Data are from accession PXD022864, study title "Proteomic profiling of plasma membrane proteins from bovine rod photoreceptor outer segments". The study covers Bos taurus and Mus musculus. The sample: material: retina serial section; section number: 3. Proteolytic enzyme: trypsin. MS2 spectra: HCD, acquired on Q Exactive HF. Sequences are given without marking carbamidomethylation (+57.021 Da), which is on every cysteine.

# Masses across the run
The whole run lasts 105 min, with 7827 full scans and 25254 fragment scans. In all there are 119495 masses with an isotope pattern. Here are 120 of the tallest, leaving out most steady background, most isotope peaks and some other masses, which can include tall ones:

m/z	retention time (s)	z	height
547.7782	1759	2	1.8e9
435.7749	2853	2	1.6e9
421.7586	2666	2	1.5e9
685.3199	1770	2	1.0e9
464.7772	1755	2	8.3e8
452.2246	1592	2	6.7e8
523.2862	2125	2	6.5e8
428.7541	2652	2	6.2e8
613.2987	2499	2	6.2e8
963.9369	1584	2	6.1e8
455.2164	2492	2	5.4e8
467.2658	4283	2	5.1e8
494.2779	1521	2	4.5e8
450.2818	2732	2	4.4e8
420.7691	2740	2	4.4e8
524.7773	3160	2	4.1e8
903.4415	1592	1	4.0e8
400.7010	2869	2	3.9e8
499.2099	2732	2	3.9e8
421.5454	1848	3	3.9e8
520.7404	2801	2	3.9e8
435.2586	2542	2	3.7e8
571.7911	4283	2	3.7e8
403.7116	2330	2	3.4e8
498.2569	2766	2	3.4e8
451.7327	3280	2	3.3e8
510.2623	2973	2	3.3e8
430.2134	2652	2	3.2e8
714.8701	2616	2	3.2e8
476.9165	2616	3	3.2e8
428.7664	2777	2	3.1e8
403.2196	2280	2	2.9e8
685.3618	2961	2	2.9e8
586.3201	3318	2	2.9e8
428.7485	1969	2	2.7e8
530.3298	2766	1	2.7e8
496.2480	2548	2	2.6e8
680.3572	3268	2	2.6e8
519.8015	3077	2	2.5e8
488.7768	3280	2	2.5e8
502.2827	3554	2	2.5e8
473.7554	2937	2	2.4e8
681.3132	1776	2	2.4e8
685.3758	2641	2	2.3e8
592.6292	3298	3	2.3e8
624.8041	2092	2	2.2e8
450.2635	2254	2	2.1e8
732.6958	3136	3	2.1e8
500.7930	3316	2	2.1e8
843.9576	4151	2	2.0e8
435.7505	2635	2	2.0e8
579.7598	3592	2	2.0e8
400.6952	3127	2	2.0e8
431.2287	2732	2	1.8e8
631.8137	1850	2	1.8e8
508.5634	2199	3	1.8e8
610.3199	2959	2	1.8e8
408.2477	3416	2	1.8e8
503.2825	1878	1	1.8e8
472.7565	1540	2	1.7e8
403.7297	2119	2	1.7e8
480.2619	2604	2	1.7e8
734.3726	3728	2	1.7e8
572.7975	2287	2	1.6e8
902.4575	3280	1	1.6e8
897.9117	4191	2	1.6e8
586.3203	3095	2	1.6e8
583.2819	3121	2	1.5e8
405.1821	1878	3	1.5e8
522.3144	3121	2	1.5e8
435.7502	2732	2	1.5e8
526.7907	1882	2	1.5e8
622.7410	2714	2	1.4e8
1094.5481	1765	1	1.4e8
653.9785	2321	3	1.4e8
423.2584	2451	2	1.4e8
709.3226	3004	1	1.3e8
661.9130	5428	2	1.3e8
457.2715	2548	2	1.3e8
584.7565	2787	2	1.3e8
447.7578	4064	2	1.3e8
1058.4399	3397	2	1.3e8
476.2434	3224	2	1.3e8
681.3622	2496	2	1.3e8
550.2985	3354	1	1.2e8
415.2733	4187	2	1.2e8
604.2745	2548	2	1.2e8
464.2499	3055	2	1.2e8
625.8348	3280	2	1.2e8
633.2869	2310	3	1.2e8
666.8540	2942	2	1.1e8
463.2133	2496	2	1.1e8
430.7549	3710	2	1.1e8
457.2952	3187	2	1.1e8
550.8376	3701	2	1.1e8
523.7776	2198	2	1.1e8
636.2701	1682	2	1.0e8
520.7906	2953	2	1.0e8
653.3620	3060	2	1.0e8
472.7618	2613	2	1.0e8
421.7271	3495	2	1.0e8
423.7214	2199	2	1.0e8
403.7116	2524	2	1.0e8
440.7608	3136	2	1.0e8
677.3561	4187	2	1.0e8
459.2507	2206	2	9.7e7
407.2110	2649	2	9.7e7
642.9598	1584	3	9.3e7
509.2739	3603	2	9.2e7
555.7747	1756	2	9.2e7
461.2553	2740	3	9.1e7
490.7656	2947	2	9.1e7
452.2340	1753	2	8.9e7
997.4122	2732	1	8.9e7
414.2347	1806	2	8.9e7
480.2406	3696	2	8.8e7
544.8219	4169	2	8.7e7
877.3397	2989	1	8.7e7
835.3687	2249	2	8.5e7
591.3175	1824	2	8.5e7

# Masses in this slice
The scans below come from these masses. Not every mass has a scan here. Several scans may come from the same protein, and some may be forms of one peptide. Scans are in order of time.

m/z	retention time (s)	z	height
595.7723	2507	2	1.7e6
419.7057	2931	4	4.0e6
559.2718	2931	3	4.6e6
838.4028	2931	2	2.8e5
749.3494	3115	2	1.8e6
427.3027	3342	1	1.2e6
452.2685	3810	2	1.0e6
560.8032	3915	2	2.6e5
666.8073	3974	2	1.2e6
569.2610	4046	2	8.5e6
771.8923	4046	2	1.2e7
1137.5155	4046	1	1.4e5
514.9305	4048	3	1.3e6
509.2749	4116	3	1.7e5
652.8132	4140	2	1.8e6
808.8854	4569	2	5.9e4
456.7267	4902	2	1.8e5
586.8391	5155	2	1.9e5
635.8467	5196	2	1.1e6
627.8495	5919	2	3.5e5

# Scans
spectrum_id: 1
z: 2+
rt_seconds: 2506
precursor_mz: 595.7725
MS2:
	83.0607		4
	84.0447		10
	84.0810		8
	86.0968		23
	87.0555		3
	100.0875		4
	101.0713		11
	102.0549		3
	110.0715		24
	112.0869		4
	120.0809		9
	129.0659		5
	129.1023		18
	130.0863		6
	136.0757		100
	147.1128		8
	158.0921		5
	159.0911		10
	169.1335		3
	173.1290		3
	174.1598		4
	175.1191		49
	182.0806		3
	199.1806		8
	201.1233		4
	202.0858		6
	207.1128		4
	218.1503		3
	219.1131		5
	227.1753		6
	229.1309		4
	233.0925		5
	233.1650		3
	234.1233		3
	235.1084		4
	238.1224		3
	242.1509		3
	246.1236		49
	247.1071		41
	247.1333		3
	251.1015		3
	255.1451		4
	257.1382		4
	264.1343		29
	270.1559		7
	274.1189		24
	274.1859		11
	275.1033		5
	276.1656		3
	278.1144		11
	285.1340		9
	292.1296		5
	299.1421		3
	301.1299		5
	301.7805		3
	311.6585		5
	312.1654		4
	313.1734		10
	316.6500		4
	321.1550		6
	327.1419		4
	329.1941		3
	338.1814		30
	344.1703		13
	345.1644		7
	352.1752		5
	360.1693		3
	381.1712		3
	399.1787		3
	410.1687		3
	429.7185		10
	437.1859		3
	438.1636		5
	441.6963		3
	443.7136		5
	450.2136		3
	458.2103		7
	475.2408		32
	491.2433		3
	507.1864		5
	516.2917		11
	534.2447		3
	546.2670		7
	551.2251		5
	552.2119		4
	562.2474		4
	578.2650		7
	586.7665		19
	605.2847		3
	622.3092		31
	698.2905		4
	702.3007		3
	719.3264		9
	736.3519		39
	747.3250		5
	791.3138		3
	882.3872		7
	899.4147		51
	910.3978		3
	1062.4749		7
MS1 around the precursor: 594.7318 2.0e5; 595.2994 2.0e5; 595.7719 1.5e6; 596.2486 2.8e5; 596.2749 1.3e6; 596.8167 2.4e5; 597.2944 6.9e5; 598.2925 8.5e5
Candidates:
#1 QYYNFHYR (99%)
Fragment ions: 175.12 = y1, 338.18 = y2, 475.24 = y3, 622.31 = y4, 311.66 = y4++, 736.35 = y5, 899.41 = y6, 450.21 = y6++, 1062.47 = y7, 292.13 = b2, 158.09 = y1-NH3, 321.16 = y2-NH3, 458.21 = y3-NH3, 605.28 = y4-NH3, 719.33 = y5-NH3, 360.17 = y5-NH3++, 882.39 = y6-NH3, 441.70 = y6-NH3++, 274.12 = b2-H2O, 275.10 = b2-NH3, 437.19 = b3-H2O, 438.16 = b3-NH3, 551.23 = b4-H2O, 552.21 = b4-NH3, 698.29 = b5-H2O, 101.07 = a1, 264.13 = a2, 586.77 = prec-H2O++, 257.14 = internal FH-CO, 278.11 = internal YN, 285.13 = internal FH, 301.13 = internal HY, 399.18 = internal NFH, 84.04 = imm Q-NH3, 87.06 = imm N, 110.07 = imm H, 112.09 = imm R-NH3, 120.08 = imm F, 136.08 = imm Y

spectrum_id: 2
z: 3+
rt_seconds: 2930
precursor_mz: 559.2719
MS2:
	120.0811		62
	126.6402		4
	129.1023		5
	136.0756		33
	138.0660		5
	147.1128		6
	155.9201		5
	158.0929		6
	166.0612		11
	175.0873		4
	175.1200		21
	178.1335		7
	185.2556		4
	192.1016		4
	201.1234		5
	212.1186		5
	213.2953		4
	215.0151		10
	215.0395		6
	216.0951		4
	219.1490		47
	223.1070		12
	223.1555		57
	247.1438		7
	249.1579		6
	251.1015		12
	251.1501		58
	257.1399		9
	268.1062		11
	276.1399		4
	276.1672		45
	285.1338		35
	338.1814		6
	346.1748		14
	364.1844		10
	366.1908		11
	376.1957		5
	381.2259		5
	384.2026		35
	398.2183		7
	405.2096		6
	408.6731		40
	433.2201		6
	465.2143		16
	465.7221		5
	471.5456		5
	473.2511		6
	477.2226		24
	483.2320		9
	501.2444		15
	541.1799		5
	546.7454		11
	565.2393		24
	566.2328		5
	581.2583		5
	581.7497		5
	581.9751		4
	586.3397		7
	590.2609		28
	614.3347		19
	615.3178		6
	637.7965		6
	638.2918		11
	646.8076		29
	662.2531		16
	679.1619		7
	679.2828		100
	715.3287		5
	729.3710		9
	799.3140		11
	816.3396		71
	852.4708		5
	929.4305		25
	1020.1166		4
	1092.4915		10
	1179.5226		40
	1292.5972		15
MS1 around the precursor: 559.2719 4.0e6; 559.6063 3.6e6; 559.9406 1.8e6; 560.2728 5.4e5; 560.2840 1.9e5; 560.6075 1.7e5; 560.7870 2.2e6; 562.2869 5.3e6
Candidates:
#1 VFHLSYLHNCETR (99%)
Fragment ions: 175.12 = y1, 276.17 = y2, 405.21 = y3, 565.24 = y4, 679.28 = y5, 816.34 = y6, 408.67 = y6++, 929.43 = y7, 465.21 = y7++, 1092.49 = y8, 546.75 = y8++, 1179.52 = y9, 590.26 = y9++, 1292.60 = y10, 646.81 = y10++, 715.33 = y11++, 477.22 = y11+++, 247.14 = b2, 384.20 = b3, 158.09 = y1-NH3, 662.25 = y5-NH3, 799.31 = y6-NH3, 581.26 = y9-H2O++, 581.75 = y9-NH3++, 637.80 = y10-H2O++, 638.29 = y10-NH3++, 366.19 = b3-H2O, 729.37 = b6-H2O, 219.15 = a2, 201.12 = internal LS, 223.11 = internal SY-CO, 223.16 = internal HL-CO, 251.10 = internal SY, 251.15 = internal HL, 257.14 = internal FH-CO, 285.13 = internal FH, 338.18 = internal HLS, 346.17 = internal LSY-H2O, 364.18 = internal LSY, 398.22 = internal FHL, 501.24 = internal HLSY, 541.18 = internal HNCE, 120.08 = imm F, 136.08 = imm Y

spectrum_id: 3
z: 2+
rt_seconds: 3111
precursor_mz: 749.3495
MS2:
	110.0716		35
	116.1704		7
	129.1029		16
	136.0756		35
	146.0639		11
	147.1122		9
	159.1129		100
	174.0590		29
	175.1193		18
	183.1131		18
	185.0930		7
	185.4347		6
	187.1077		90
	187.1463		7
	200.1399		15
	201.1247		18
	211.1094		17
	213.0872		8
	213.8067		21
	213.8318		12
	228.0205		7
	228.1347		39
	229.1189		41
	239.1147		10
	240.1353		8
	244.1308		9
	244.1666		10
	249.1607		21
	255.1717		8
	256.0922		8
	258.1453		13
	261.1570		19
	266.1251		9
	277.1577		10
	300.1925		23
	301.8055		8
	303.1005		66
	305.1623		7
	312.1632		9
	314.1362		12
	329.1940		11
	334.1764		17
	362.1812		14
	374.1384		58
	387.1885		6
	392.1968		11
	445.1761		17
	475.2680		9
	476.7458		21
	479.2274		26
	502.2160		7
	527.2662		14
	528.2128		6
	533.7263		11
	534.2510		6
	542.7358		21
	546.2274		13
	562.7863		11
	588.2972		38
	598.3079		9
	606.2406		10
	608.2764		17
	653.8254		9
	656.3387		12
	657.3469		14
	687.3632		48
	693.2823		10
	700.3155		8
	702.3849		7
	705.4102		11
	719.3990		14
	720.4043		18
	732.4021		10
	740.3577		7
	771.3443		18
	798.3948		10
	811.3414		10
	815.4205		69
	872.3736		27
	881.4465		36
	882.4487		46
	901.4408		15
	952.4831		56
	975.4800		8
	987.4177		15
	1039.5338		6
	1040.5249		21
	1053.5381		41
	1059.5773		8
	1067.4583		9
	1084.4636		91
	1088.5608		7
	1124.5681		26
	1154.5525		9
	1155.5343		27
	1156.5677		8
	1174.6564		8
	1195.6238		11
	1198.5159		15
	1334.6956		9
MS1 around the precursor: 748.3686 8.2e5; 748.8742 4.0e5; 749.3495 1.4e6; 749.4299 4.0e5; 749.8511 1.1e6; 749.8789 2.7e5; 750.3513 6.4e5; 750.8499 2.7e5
Candidates:
#1 SVLNPDTYESMNK (99%)
Fragment ions: 147.11 = y1, 261.16 = y2, 392.20 = y3, 479.23 = y4, 608.28 = y5, 771.34 = y6, 872.37 = y7, 987.42 = y8, 1084.46 = y9, 542.74 = y9++, 1198.52 = y10, 187.11 = b2, 300.19 = b3, 129.10 = y1-H2O, 244.13 = y2-NH3, 533.73 = y9-H2O++, 159.11 = a2, 314.14 = internal PDT, 606.24 = internal PDTYE, 136.08 = imm Y

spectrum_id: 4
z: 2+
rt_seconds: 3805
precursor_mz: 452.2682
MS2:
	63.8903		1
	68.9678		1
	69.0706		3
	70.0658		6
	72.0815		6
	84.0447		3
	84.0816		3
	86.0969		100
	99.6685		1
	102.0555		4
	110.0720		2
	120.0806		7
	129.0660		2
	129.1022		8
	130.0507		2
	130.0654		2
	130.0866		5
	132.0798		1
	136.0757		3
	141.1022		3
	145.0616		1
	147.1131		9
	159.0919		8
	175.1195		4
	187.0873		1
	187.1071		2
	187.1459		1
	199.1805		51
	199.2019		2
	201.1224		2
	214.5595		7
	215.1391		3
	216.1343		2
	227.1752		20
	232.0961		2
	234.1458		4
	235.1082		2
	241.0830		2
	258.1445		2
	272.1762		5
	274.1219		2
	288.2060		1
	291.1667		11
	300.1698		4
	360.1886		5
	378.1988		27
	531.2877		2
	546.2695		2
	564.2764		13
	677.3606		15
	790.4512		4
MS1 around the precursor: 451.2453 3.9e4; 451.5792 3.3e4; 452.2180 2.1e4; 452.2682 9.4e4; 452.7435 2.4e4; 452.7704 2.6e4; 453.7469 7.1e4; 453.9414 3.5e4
Candidates:
#1 ILLWSGSK (99%)
Fragment ions: 147.11 = y1, 234.15 = y2, 291.17 = y3, 378.20 = y4, 564.28 = y5, 677.36 = y6, 790.45 = y7, 227.18 = b2, 129.10 = y1-H2O, 130.09 = y1-NH3, 216.13 = y2-H2O, 360.19 = y4-H2O, 546.27 = y5-H2O, 199.18 = a2, 145.06 = internal SG, 272.18 = internal LW-CO, 300.17 = internal LW, 84.08 = imm K-NH3, 86.10 = imm L/I, 159.09 = imm W

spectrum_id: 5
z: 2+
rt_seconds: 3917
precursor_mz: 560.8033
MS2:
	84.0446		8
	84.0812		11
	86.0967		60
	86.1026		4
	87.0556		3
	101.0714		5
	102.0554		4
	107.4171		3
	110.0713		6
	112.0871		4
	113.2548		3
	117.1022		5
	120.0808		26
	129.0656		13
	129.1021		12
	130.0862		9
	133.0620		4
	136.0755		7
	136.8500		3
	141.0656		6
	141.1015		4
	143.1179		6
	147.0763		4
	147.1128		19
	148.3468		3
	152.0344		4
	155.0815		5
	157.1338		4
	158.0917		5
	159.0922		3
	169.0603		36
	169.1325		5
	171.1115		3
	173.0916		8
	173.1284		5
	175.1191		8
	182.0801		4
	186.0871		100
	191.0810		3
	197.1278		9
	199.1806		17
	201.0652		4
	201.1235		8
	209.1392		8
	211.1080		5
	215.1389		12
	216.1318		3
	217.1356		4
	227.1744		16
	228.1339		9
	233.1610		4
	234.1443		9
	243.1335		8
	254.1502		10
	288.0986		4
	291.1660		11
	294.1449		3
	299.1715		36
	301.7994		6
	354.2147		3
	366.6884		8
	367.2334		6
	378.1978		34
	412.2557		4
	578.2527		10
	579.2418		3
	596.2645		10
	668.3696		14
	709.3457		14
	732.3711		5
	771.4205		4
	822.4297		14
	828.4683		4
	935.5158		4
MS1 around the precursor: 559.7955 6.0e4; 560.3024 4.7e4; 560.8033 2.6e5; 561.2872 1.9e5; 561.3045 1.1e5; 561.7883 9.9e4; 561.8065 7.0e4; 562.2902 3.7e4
Against scan 4, the neutral mass is about 217.07 Da heavier. The peaks in common include that scan's y1, y2, y3 and y4.
Candidates:
#1 GQILLW[+31.9898]SGSK (90%)
Fragment ions: 147.11 = y1, 234.14 = y2, 291.17 = y3, 378.20 = y4, 596.26 = y5, 709.35 = y6, 822.43 = y7, 935.52 = y8, 186.09 = b2, 299.17 = b3, 412.26 = b4, 129.10 = y1-H2O, 130.09 = y1-NH3, 216.13 = y2-H2O, 578.25 = y5-H2O, 579.24 = y5-NH3, 169.06 = b2-NH3, 158.09 = a2, 199.18 = internal IL-CO, 227.17 = internal IL, 84.04 = imm Q-NH3, 84.08 = imm K-NH3, 86.10 = imm L/I, 101.07 = imm Q, 159.09 = imm W

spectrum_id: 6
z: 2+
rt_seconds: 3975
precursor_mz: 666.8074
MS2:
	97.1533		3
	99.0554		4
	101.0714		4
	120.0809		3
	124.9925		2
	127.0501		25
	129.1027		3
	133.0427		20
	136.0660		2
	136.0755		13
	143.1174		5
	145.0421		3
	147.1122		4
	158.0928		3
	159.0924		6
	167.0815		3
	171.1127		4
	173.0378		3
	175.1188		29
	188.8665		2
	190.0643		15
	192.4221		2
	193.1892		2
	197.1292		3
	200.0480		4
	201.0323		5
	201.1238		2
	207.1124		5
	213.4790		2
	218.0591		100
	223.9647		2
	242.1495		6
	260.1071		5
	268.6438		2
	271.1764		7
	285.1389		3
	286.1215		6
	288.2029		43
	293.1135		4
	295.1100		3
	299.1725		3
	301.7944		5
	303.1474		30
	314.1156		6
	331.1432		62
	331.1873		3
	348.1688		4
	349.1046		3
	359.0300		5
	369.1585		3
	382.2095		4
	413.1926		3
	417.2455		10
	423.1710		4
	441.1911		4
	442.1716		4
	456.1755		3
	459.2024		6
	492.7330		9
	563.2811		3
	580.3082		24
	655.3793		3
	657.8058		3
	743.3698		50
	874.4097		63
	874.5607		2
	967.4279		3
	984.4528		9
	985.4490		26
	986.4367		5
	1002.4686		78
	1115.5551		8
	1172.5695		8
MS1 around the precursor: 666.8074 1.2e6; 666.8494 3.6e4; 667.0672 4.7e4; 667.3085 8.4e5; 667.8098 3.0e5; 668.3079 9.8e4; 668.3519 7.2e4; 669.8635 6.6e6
Candidates:
#1 CGIQMYYELR (99%)
Fragment ions: 175.12 = y1, 288.20 = y2, 417.25 = y3, 580.31 = y4, 743.37 = y5, 874.41 = y6, 1002.47 = y7, 1115.56 = y8, 1172.57 = y9, 218.06 = b2, 331.14 = b3, 459.20 = b4, 158.09 = y1-NH3, 271.18 = y2-NH3, 563.28 = y4-NH3, 984.45 = y7-H2O, 985.45 = y7-NH3, 492.73 = y7-H2O++, 200.05 = b2-H2O, 441.19 = b4-H2O, 442.17 = b4-NH3, 133.04 = a1, 190.06 = a2, 303.15 = a3, 657.81 = prec-H2O++, 143.12 = internal GI-CO, 171.11 = internal GI, 242.15 = internal IQ, 260.11 = internal QM, 293.11 = internal YE, 295.11 = internal MY, 299.17 = internal GIQ, 423.17 = internal QMY, 456.18 = internal YYE, 101.07 = imm Q, 136.08 = imm Y

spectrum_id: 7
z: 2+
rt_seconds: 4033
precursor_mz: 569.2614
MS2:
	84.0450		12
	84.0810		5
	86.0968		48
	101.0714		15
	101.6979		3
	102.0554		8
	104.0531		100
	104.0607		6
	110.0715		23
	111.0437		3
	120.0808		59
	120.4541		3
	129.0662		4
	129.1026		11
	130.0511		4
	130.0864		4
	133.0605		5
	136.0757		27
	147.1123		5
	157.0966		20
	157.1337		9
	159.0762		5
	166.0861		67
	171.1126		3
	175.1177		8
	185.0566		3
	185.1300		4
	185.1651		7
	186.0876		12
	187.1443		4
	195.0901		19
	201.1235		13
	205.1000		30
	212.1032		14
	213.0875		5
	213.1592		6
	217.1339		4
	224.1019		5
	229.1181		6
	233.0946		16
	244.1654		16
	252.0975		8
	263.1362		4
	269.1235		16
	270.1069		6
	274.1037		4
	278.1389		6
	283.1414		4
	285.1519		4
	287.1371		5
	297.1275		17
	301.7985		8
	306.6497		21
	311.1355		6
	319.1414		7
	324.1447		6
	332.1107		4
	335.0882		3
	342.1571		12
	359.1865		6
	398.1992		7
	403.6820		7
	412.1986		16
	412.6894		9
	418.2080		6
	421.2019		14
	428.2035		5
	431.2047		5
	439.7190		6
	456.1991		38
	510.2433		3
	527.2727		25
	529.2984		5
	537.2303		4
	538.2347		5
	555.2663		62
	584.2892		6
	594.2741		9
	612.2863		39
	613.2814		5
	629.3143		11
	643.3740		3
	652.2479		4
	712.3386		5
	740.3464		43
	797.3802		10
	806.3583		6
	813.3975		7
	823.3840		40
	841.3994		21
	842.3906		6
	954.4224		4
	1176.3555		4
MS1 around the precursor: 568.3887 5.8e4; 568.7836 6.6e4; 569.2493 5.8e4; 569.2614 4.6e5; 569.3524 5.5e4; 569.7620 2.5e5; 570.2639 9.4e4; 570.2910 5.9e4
Candidates:
#1 HGFNVGQTMF (99%)
Fragment ions: 166.09 = y1, 297.13 = y2, 195.09 = b2, 342.16 = b3, 456.20 = b4, 555.27 = b5, 278.14 = b5++, 612.29 = b6, 306.65 = b6++, 740.35 = b7, 841.40 = b8, 421.20 = b8++, 324.14 = b3-H2O, 538.23 = b5-NH3, 594.27 = b6-H2O, 823.38 = b8-H2O, 412.20 = b8-H2O++, 412.69 = b8-NH3++, 954.42 = b9-H2O, 428.20 = a4, 527.27 = a5, 813.40 = a8, 129.10 = internal VG-CO, 157.10 = internal VG, 186.09 = internal GQ, 205.10 = internal TM-CO, 233.09 = internal TM, 269.12 = internal GQT-H2O, 287.14 = internal GQT, 319.14 = internal GFN, 418.21 = internal GFNV, 84.05 = imm Q-NH3, 101.07 = imm Q, 104.05 = imm M, 110.07 = imm H, 120.08 = imm F

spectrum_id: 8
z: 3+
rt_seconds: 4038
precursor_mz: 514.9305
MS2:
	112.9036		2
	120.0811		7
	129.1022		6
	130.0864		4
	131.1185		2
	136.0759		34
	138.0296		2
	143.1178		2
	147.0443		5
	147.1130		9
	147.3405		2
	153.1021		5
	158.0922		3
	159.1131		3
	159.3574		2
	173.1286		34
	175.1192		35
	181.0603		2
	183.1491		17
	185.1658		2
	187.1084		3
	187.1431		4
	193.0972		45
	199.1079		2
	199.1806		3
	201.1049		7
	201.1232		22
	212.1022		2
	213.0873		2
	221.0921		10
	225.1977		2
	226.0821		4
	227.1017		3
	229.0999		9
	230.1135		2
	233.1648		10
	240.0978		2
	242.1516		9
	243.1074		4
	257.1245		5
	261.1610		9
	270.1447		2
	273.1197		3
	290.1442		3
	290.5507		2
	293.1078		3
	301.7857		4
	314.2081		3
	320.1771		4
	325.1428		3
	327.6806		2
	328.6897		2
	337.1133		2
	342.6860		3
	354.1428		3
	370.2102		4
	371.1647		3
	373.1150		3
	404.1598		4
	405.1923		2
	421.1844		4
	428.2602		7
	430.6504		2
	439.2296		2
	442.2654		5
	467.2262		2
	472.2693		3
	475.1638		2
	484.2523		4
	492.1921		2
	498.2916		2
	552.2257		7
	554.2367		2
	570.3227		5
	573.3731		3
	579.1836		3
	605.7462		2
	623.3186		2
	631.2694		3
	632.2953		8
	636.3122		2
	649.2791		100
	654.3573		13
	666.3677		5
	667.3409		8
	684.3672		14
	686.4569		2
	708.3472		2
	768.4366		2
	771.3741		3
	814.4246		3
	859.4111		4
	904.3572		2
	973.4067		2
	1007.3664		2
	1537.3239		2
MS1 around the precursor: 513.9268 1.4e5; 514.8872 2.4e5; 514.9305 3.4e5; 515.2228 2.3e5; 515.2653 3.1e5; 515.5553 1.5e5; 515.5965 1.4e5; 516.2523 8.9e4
Candidates:
#1 TVLQQNPIPMMDR (99%)
Fragment ions: 175.12 = y1, 290.14 = y2, 421.18 = y3, 552.23 = y4, 649.28 = y5, 325.14 = y5++, 859.41 = y7, 201.12 = b2, 314.21 = b3, 442.27 = b4, 570.32 = b5, 684.37 = b6, 158.09 = y1-NH3, 273.12 = y2-NH3, 404.16 = y3-NH3, 631.27 = y5-H2O, 667.34 = b6-NH3, 173.13 = a2, 201.10 = internal PM-CO, 212.10 = internal NP, 229.10 = internal PM, 242.15 = internal LQ, 243.11 = internal QN, 257.12 = internal QQ, 370.21 = internal LQQ, 371.16 = internal QQN, 475.16 = internal PMMD, 484.25 = internal LQQN

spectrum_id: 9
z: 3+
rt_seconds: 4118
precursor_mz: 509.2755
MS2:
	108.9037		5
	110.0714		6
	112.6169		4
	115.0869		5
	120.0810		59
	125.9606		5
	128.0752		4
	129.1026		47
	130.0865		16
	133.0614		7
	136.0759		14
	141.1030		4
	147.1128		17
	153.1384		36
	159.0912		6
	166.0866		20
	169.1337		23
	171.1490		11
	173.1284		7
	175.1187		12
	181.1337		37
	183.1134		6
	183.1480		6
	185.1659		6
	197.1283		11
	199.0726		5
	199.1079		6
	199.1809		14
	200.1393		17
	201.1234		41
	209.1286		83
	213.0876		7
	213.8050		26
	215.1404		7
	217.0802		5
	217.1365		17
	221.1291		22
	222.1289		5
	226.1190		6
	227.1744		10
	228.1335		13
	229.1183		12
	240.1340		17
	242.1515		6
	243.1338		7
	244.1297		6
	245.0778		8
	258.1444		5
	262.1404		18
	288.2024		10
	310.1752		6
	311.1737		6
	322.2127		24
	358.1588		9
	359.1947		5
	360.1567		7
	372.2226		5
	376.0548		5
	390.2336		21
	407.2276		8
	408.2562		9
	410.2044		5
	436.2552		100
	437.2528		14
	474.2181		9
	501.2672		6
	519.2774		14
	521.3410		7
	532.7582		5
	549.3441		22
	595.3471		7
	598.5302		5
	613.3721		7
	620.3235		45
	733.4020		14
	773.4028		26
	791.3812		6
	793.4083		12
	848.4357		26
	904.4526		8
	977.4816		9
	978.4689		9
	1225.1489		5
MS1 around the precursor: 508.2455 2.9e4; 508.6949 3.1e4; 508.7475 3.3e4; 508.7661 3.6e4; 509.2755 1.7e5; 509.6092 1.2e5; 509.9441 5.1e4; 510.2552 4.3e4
Candidates: no peptide assigned

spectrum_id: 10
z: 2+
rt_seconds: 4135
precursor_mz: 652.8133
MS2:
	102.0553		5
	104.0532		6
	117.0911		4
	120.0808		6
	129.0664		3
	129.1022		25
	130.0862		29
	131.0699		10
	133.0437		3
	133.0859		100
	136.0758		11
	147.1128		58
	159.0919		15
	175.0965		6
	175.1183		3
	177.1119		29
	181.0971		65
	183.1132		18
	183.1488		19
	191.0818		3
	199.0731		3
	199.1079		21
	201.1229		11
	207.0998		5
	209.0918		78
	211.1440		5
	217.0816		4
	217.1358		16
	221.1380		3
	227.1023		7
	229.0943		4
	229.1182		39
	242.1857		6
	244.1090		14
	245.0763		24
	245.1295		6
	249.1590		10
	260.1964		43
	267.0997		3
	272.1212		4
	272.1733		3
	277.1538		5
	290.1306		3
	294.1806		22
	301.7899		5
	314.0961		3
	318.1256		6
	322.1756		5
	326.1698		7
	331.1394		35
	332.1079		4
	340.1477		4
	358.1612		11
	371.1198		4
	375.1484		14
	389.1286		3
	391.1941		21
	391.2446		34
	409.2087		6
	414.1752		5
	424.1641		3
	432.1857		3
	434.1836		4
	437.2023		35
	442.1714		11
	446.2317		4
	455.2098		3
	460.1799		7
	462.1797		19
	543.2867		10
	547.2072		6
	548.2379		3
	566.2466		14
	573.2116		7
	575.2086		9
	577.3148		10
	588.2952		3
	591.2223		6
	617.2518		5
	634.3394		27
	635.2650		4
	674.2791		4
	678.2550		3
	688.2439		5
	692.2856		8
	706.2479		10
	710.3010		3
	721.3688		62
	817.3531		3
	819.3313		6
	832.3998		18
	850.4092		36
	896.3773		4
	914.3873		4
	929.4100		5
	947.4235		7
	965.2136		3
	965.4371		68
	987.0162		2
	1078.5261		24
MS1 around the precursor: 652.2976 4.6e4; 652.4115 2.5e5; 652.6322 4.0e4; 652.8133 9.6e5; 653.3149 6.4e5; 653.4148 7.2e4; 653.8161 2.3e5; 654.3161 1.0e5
Candidates:
#1 EPLDESGWMIK (99%)
Fragment ions: 147.11 = y1, 260.20 = y2, 577.31 = y4, 634.34 = y5, 721.37 = y6, 850.41 = y7, 965.44 = y8, 1078.53 = y9, 588.30 = y10++, 227.10 = b2, 455.21 = b4, 914.39 = b8, 129.10 = y1-H2O, 130.09 = y1-NH3, 242.19 = y2-H2O, 832.40 = y7-H2O, 947.42 = y8-H2O, 209.09 = b2-H2O, 322.18 = b3-H2O, 437.20 = b4-H2O, 566.25 = b5-H2O, 710.30 = b7-H2O, 896.38 = b8-H2O, 102.06 = a1, 199.11 = a2, 183.15 = internal PL-CO, 199.07 = internal ES-H2O, 201.12 = internal LD-CO, 211.14 = internal PL, 217.08 = internal ES, 217.14 = internal MI-CO, 229.12 = internal LD, 244.11 = internal GW, 245.08 = internal DE, 245.13 = internal MI, 290.13 = internal WM-CO, 314.10 = internal DES-H2O, 318.13 = internal WM, 326.17 = internal PLD, 331.14 = internal SGW, 332.11 = internal DES, 340.15 = internal LDE-H2O, 358.16 = internal LDE, 375.15 = internal GWM, 389.13 = internal DESG, 460.18 = internal ESGW, 462.18 = internal SGWM, 104.05 = imm M, 159.09 = imm W

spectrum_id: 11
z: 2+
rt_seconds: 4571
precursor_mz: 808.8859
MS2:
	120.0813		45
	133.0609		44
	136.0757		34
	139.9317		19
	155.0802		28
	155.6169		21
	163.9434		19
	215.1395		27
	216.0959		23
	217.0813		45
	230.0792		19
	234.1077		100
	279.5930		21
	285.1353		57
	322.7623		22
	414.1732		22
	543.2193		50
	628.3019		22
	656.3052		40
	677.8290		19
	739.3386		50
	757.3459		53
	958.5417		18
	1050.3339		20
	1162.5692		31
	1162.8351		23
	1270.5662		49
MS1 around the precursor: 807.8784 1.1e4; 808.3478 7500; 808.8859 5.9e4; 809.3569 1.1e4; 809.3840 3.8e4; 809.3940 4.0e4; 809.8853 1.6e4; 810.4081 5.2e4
Candidates:
#1 FHEEITPMLDGITN (99%)
Fragment ions: 133.06 = y1, 234.11 = y2, 285.14 = b2, 414.17 = b3, 543.22 = b4, 656.31 = b5, 757.35 = b6, 1270.57 = b11, 216.10 = y2-H2O, 217.08 = y2-NH3, 739.34 = b6-H2O, 215.14 = internal IT, 120.08 = imm F

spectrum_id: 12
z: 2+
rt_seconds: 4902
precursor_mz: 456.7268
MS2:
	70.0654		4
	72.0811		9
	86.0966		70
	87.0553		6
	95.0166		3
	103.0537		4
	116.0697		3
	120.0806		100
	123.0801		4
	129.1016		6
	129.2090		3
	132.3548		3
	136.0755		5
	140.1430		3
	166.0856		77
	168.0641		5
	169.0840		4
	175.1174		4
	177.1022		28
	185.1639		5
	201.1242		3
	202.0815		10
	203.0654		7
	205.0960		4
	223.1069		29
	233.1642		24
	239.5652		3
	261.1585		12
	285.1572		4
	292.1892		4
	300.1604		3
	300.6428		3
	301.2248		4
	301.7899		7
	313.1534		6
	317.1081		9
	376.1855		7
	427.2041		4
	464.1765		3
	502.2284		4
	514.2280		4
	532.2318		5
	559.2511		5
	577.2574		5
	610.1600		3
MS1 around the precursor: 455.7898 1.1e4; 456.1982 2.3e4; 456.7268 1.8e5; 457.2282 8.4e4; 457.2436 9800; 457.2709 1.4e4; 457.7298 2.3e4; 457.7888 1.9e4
Candidates:
#1 FLDSNIGF (95%)
Fragment ions: 166.09 = y1, 223.11 = y2, 261.16 = b2, 376.19 = b3, 577.26 = b5, 205.10 = y2-H2O, 559.25 = b5-H2O, 233.16 = a2, 202.08 = internal SN, 203.07 = internal DS, 285.16 = internal NIG, 317.11 = internal DSN, 86.10 = imm L/I, 87.06 = imm N, 120.08 = imm F

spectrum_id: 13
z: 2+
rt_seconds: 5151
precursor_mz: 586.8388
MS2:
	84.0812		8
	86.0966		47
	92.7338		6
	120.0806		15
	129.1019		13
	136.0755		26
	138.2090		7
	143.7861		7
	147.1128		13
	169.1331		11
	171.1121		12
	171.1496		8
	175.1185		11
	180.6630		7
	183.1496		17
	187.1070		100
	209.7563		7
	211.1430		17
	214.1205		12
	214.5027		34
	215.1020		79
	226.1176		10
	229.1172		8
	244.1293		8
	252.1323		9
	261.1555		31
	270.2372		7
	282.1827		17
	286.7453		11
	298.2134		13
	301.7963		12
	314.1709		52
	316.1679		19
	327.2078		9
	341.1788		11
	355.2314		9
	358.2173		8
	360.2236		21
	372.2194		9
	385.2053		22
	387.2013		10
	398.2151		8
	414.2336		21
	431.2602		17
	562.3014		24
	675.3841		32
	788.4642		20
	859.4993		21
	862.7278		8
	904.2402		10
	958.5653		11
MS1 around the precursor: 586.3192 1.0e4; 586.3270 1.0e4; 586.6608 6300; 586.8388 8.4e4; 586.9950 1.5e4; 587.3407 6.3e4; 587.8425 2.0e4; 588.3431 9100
Candidates:
#1 DVVAIIMAVNK (99%)
Fragment ions: 147.11 = y1, 261.16 = y2, 360.22 = y3, 431.26 = y4, 562.30 = y5, 675.38 = y6, 788.46 = y7, 859.50 = y8, 958.57 = y9, 215.10 = b2, 314.17 = b3, 385.21 = b4, 129.10 = y1-H2O, 244.13 = y2-NH3, 414.23 = y4-NH3, 187.11 = a2, 171.11 = internal VA, 298.21 = internal AII, 316.17 = internal IMA, 358.22 = internal IIM, 84.08 = imm K-NH3, 86.10 = imm L/I

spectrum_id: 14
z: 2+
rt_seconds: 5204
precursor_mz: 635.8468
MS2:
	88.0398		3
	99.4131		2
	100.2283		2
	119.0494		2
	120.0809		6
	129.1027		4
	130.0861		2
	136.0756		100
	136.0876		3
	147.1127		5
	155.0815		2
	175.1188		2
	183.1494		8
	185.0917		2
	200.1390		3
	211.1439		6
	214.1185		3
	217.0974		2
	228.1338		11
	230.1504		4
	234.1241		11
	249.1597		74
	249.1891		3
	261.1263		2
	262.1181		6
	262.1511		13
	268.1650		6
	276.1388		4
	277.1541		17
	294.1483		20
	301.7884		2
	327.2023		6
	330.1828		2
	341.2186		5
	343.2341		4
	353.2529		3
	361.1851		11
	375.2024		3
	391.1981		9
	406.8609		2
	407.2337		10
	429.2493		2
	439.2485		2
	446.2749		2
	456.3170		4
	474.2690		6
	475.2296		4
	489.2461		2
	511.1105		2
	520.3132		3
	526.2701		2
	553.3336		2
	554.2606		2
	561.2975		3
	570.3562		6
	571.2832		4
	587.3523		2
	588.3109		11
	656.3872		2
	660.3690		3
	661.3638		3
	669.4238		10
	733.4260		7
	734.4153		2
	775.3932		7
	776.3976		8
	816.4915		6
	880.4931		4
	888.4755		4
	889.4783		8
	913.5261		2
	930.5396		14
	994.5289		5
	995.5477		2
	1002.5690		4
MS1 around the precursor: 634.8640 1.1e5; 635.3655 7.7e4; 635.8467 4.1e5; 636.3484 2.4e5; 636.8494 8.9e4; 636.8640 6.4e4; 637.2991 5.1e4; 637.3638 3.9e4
Candidates:
#1 YLNFVNLIM[+15.9949]K (99%)
Fragment ions: 147.11 = y1, 294.15 = y2, 407.23 = y3, 520.31 = y4, 733.43 = y6, 880.49 = y7, 994.53 = y8, 277.15 = b2, 391.20 = b3, 129.10 = y1-H2O, 130.09 = y1-NH3, 230.15 = y2-CH4SO, 276.14 = y2-H2O, 343.23 = y3-CH4SO, 456.32 = y4-CH4SO, 570.36 = y5-CH4SO, 669.42 = y6-CH4SO, 816.49 = y7-CH4SO, 930.54 = y8-CH4SO, 249.16 = a2, 200.14 = internal LN-CO, 214.12 = internal VN, 228.13 = internal LN, 234.12 = internal NF-CO, 261.13 = internal IM[+15.9949], 262.12 = internal NF, 327.20 = internal VNL, 341.22 = internal NLI, 361.19 = internal NFV, 375.20 = internal LNF, 474.27 = internal LNFV, 475.23 = internal NFVN, 120.08 = imm F, 136.08 = imm Y

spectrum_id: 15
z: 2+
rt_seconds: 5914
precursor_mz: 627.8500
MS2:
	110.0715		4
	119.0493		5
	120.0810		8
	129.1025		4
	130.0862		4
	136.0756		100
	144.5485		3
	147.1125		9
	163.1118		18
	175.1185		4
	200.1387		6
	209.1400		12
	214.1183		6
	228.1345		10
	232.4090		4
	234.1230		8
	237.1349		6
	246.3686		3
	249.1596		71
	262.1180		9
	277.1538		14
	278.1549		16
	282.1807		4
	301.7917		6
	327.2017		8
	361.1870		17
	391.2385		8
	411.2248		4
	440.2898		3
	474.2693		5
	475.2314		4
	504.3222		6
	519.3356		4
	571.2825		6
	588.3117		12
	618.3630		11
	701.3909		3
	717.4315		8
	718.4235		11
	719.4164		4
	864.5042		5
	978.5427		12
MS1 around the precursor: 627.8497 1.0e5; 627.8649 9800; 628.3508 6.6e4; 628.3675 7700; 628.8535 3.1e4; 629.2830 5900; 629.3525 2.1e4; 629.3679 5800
Compared with scan 14, this peptide measures about 15.99 Da lighter. Recurring here: scan 14's b2 and y1. Moved by the same mass: scan 14's y2 to 278.15, y3 to 391.24, y4 to 504.32, y6 to 717.43, y7 to 864.50.
Candidates:
#1 YLNFVNLIMK (99%)
Fragment ions: 147.11 = y1, 278.15 = y2, 391.24 = y3, 504.32 = y4, 618.36 = y5, 717.43 = y6, 864.50 = y7, 978.54 = y8, 277.15 = b2, 129.10 = y1-H2O, 130.09 = y1-NH3, 249.16 = a2, 200.14 = internal LN-CO, 214.12 = internal VN, 228.13 = internal LN, 234.12 = internal NF-CO, 262.12 = internal NF, 327.20 = internal VNL, 361.19 = internal NFV, 474.27 = internal LNFV, 475.23 = internal NFVN, 120.08 = imm F, 136.08 = imm Y

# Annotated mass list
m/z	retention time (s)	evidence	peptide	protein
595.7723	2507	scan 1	QYYNFHYR	Pde6a
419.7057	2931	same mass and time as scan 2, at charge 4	VFHLSYLHNCETR	Pde6a
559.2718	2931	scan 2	VFHLSYLHNCETR	Pde6a
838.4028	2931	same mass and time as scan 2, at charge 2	VFHLSYLHNCETR	Pde6a
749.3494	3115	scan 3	SVLNPDTYESMNK	Pde6a
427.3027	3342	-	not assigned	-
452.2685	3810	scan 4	ILLWSGSK	Pde6a
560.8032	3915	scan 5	GQILLW[+31.9898]SGSK	Pde6a
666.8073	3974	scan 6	CGIQMYYELR	Pde6a
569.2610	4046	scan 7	HGFNVGQTMF	Pde6a (or a close relative)
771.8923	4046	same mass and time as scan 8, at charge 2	TVLQQNPIPMMDR	Pde6a
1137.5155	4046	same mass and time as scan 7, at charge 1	HGFNVGQTMF	Pde6a (or a close relative)
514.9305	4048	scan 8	TVLQQNPIPMMDR	Pde6a
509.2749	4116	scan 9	not assigned	-
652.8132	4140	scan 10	EPLDESGWMIK	Pde6a
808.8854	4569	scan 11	FHEEITPMLDGITN	Pde6a
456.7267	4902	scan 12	FLDSNIGF	Pde6a
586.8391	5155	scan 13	DVVAIIMAVNK	Pde6a
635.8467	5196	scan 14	YLNFVNLIM[+15.9949]K	Pde6a
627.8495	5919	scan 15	YLNFVNLIMK	Pde6a

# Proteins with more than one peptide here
- Scans 1, 2, 3, 4, 5, 6, 7, 8, 10, 11, 12, 13, 14 and 15: 13 peptides of Rod cGMP-specific 3',5'-cyclic phosphodiesterase subunit alpha (Pde6a, P27664). These scans cover residues 12-19, 22-29, 187-197, 214-236, 238-247, 373-383, 430-442, 521-530, 563-572, 751-763 and 791-804 of its 859 residues. 1 of the peptides could also come from a close relative.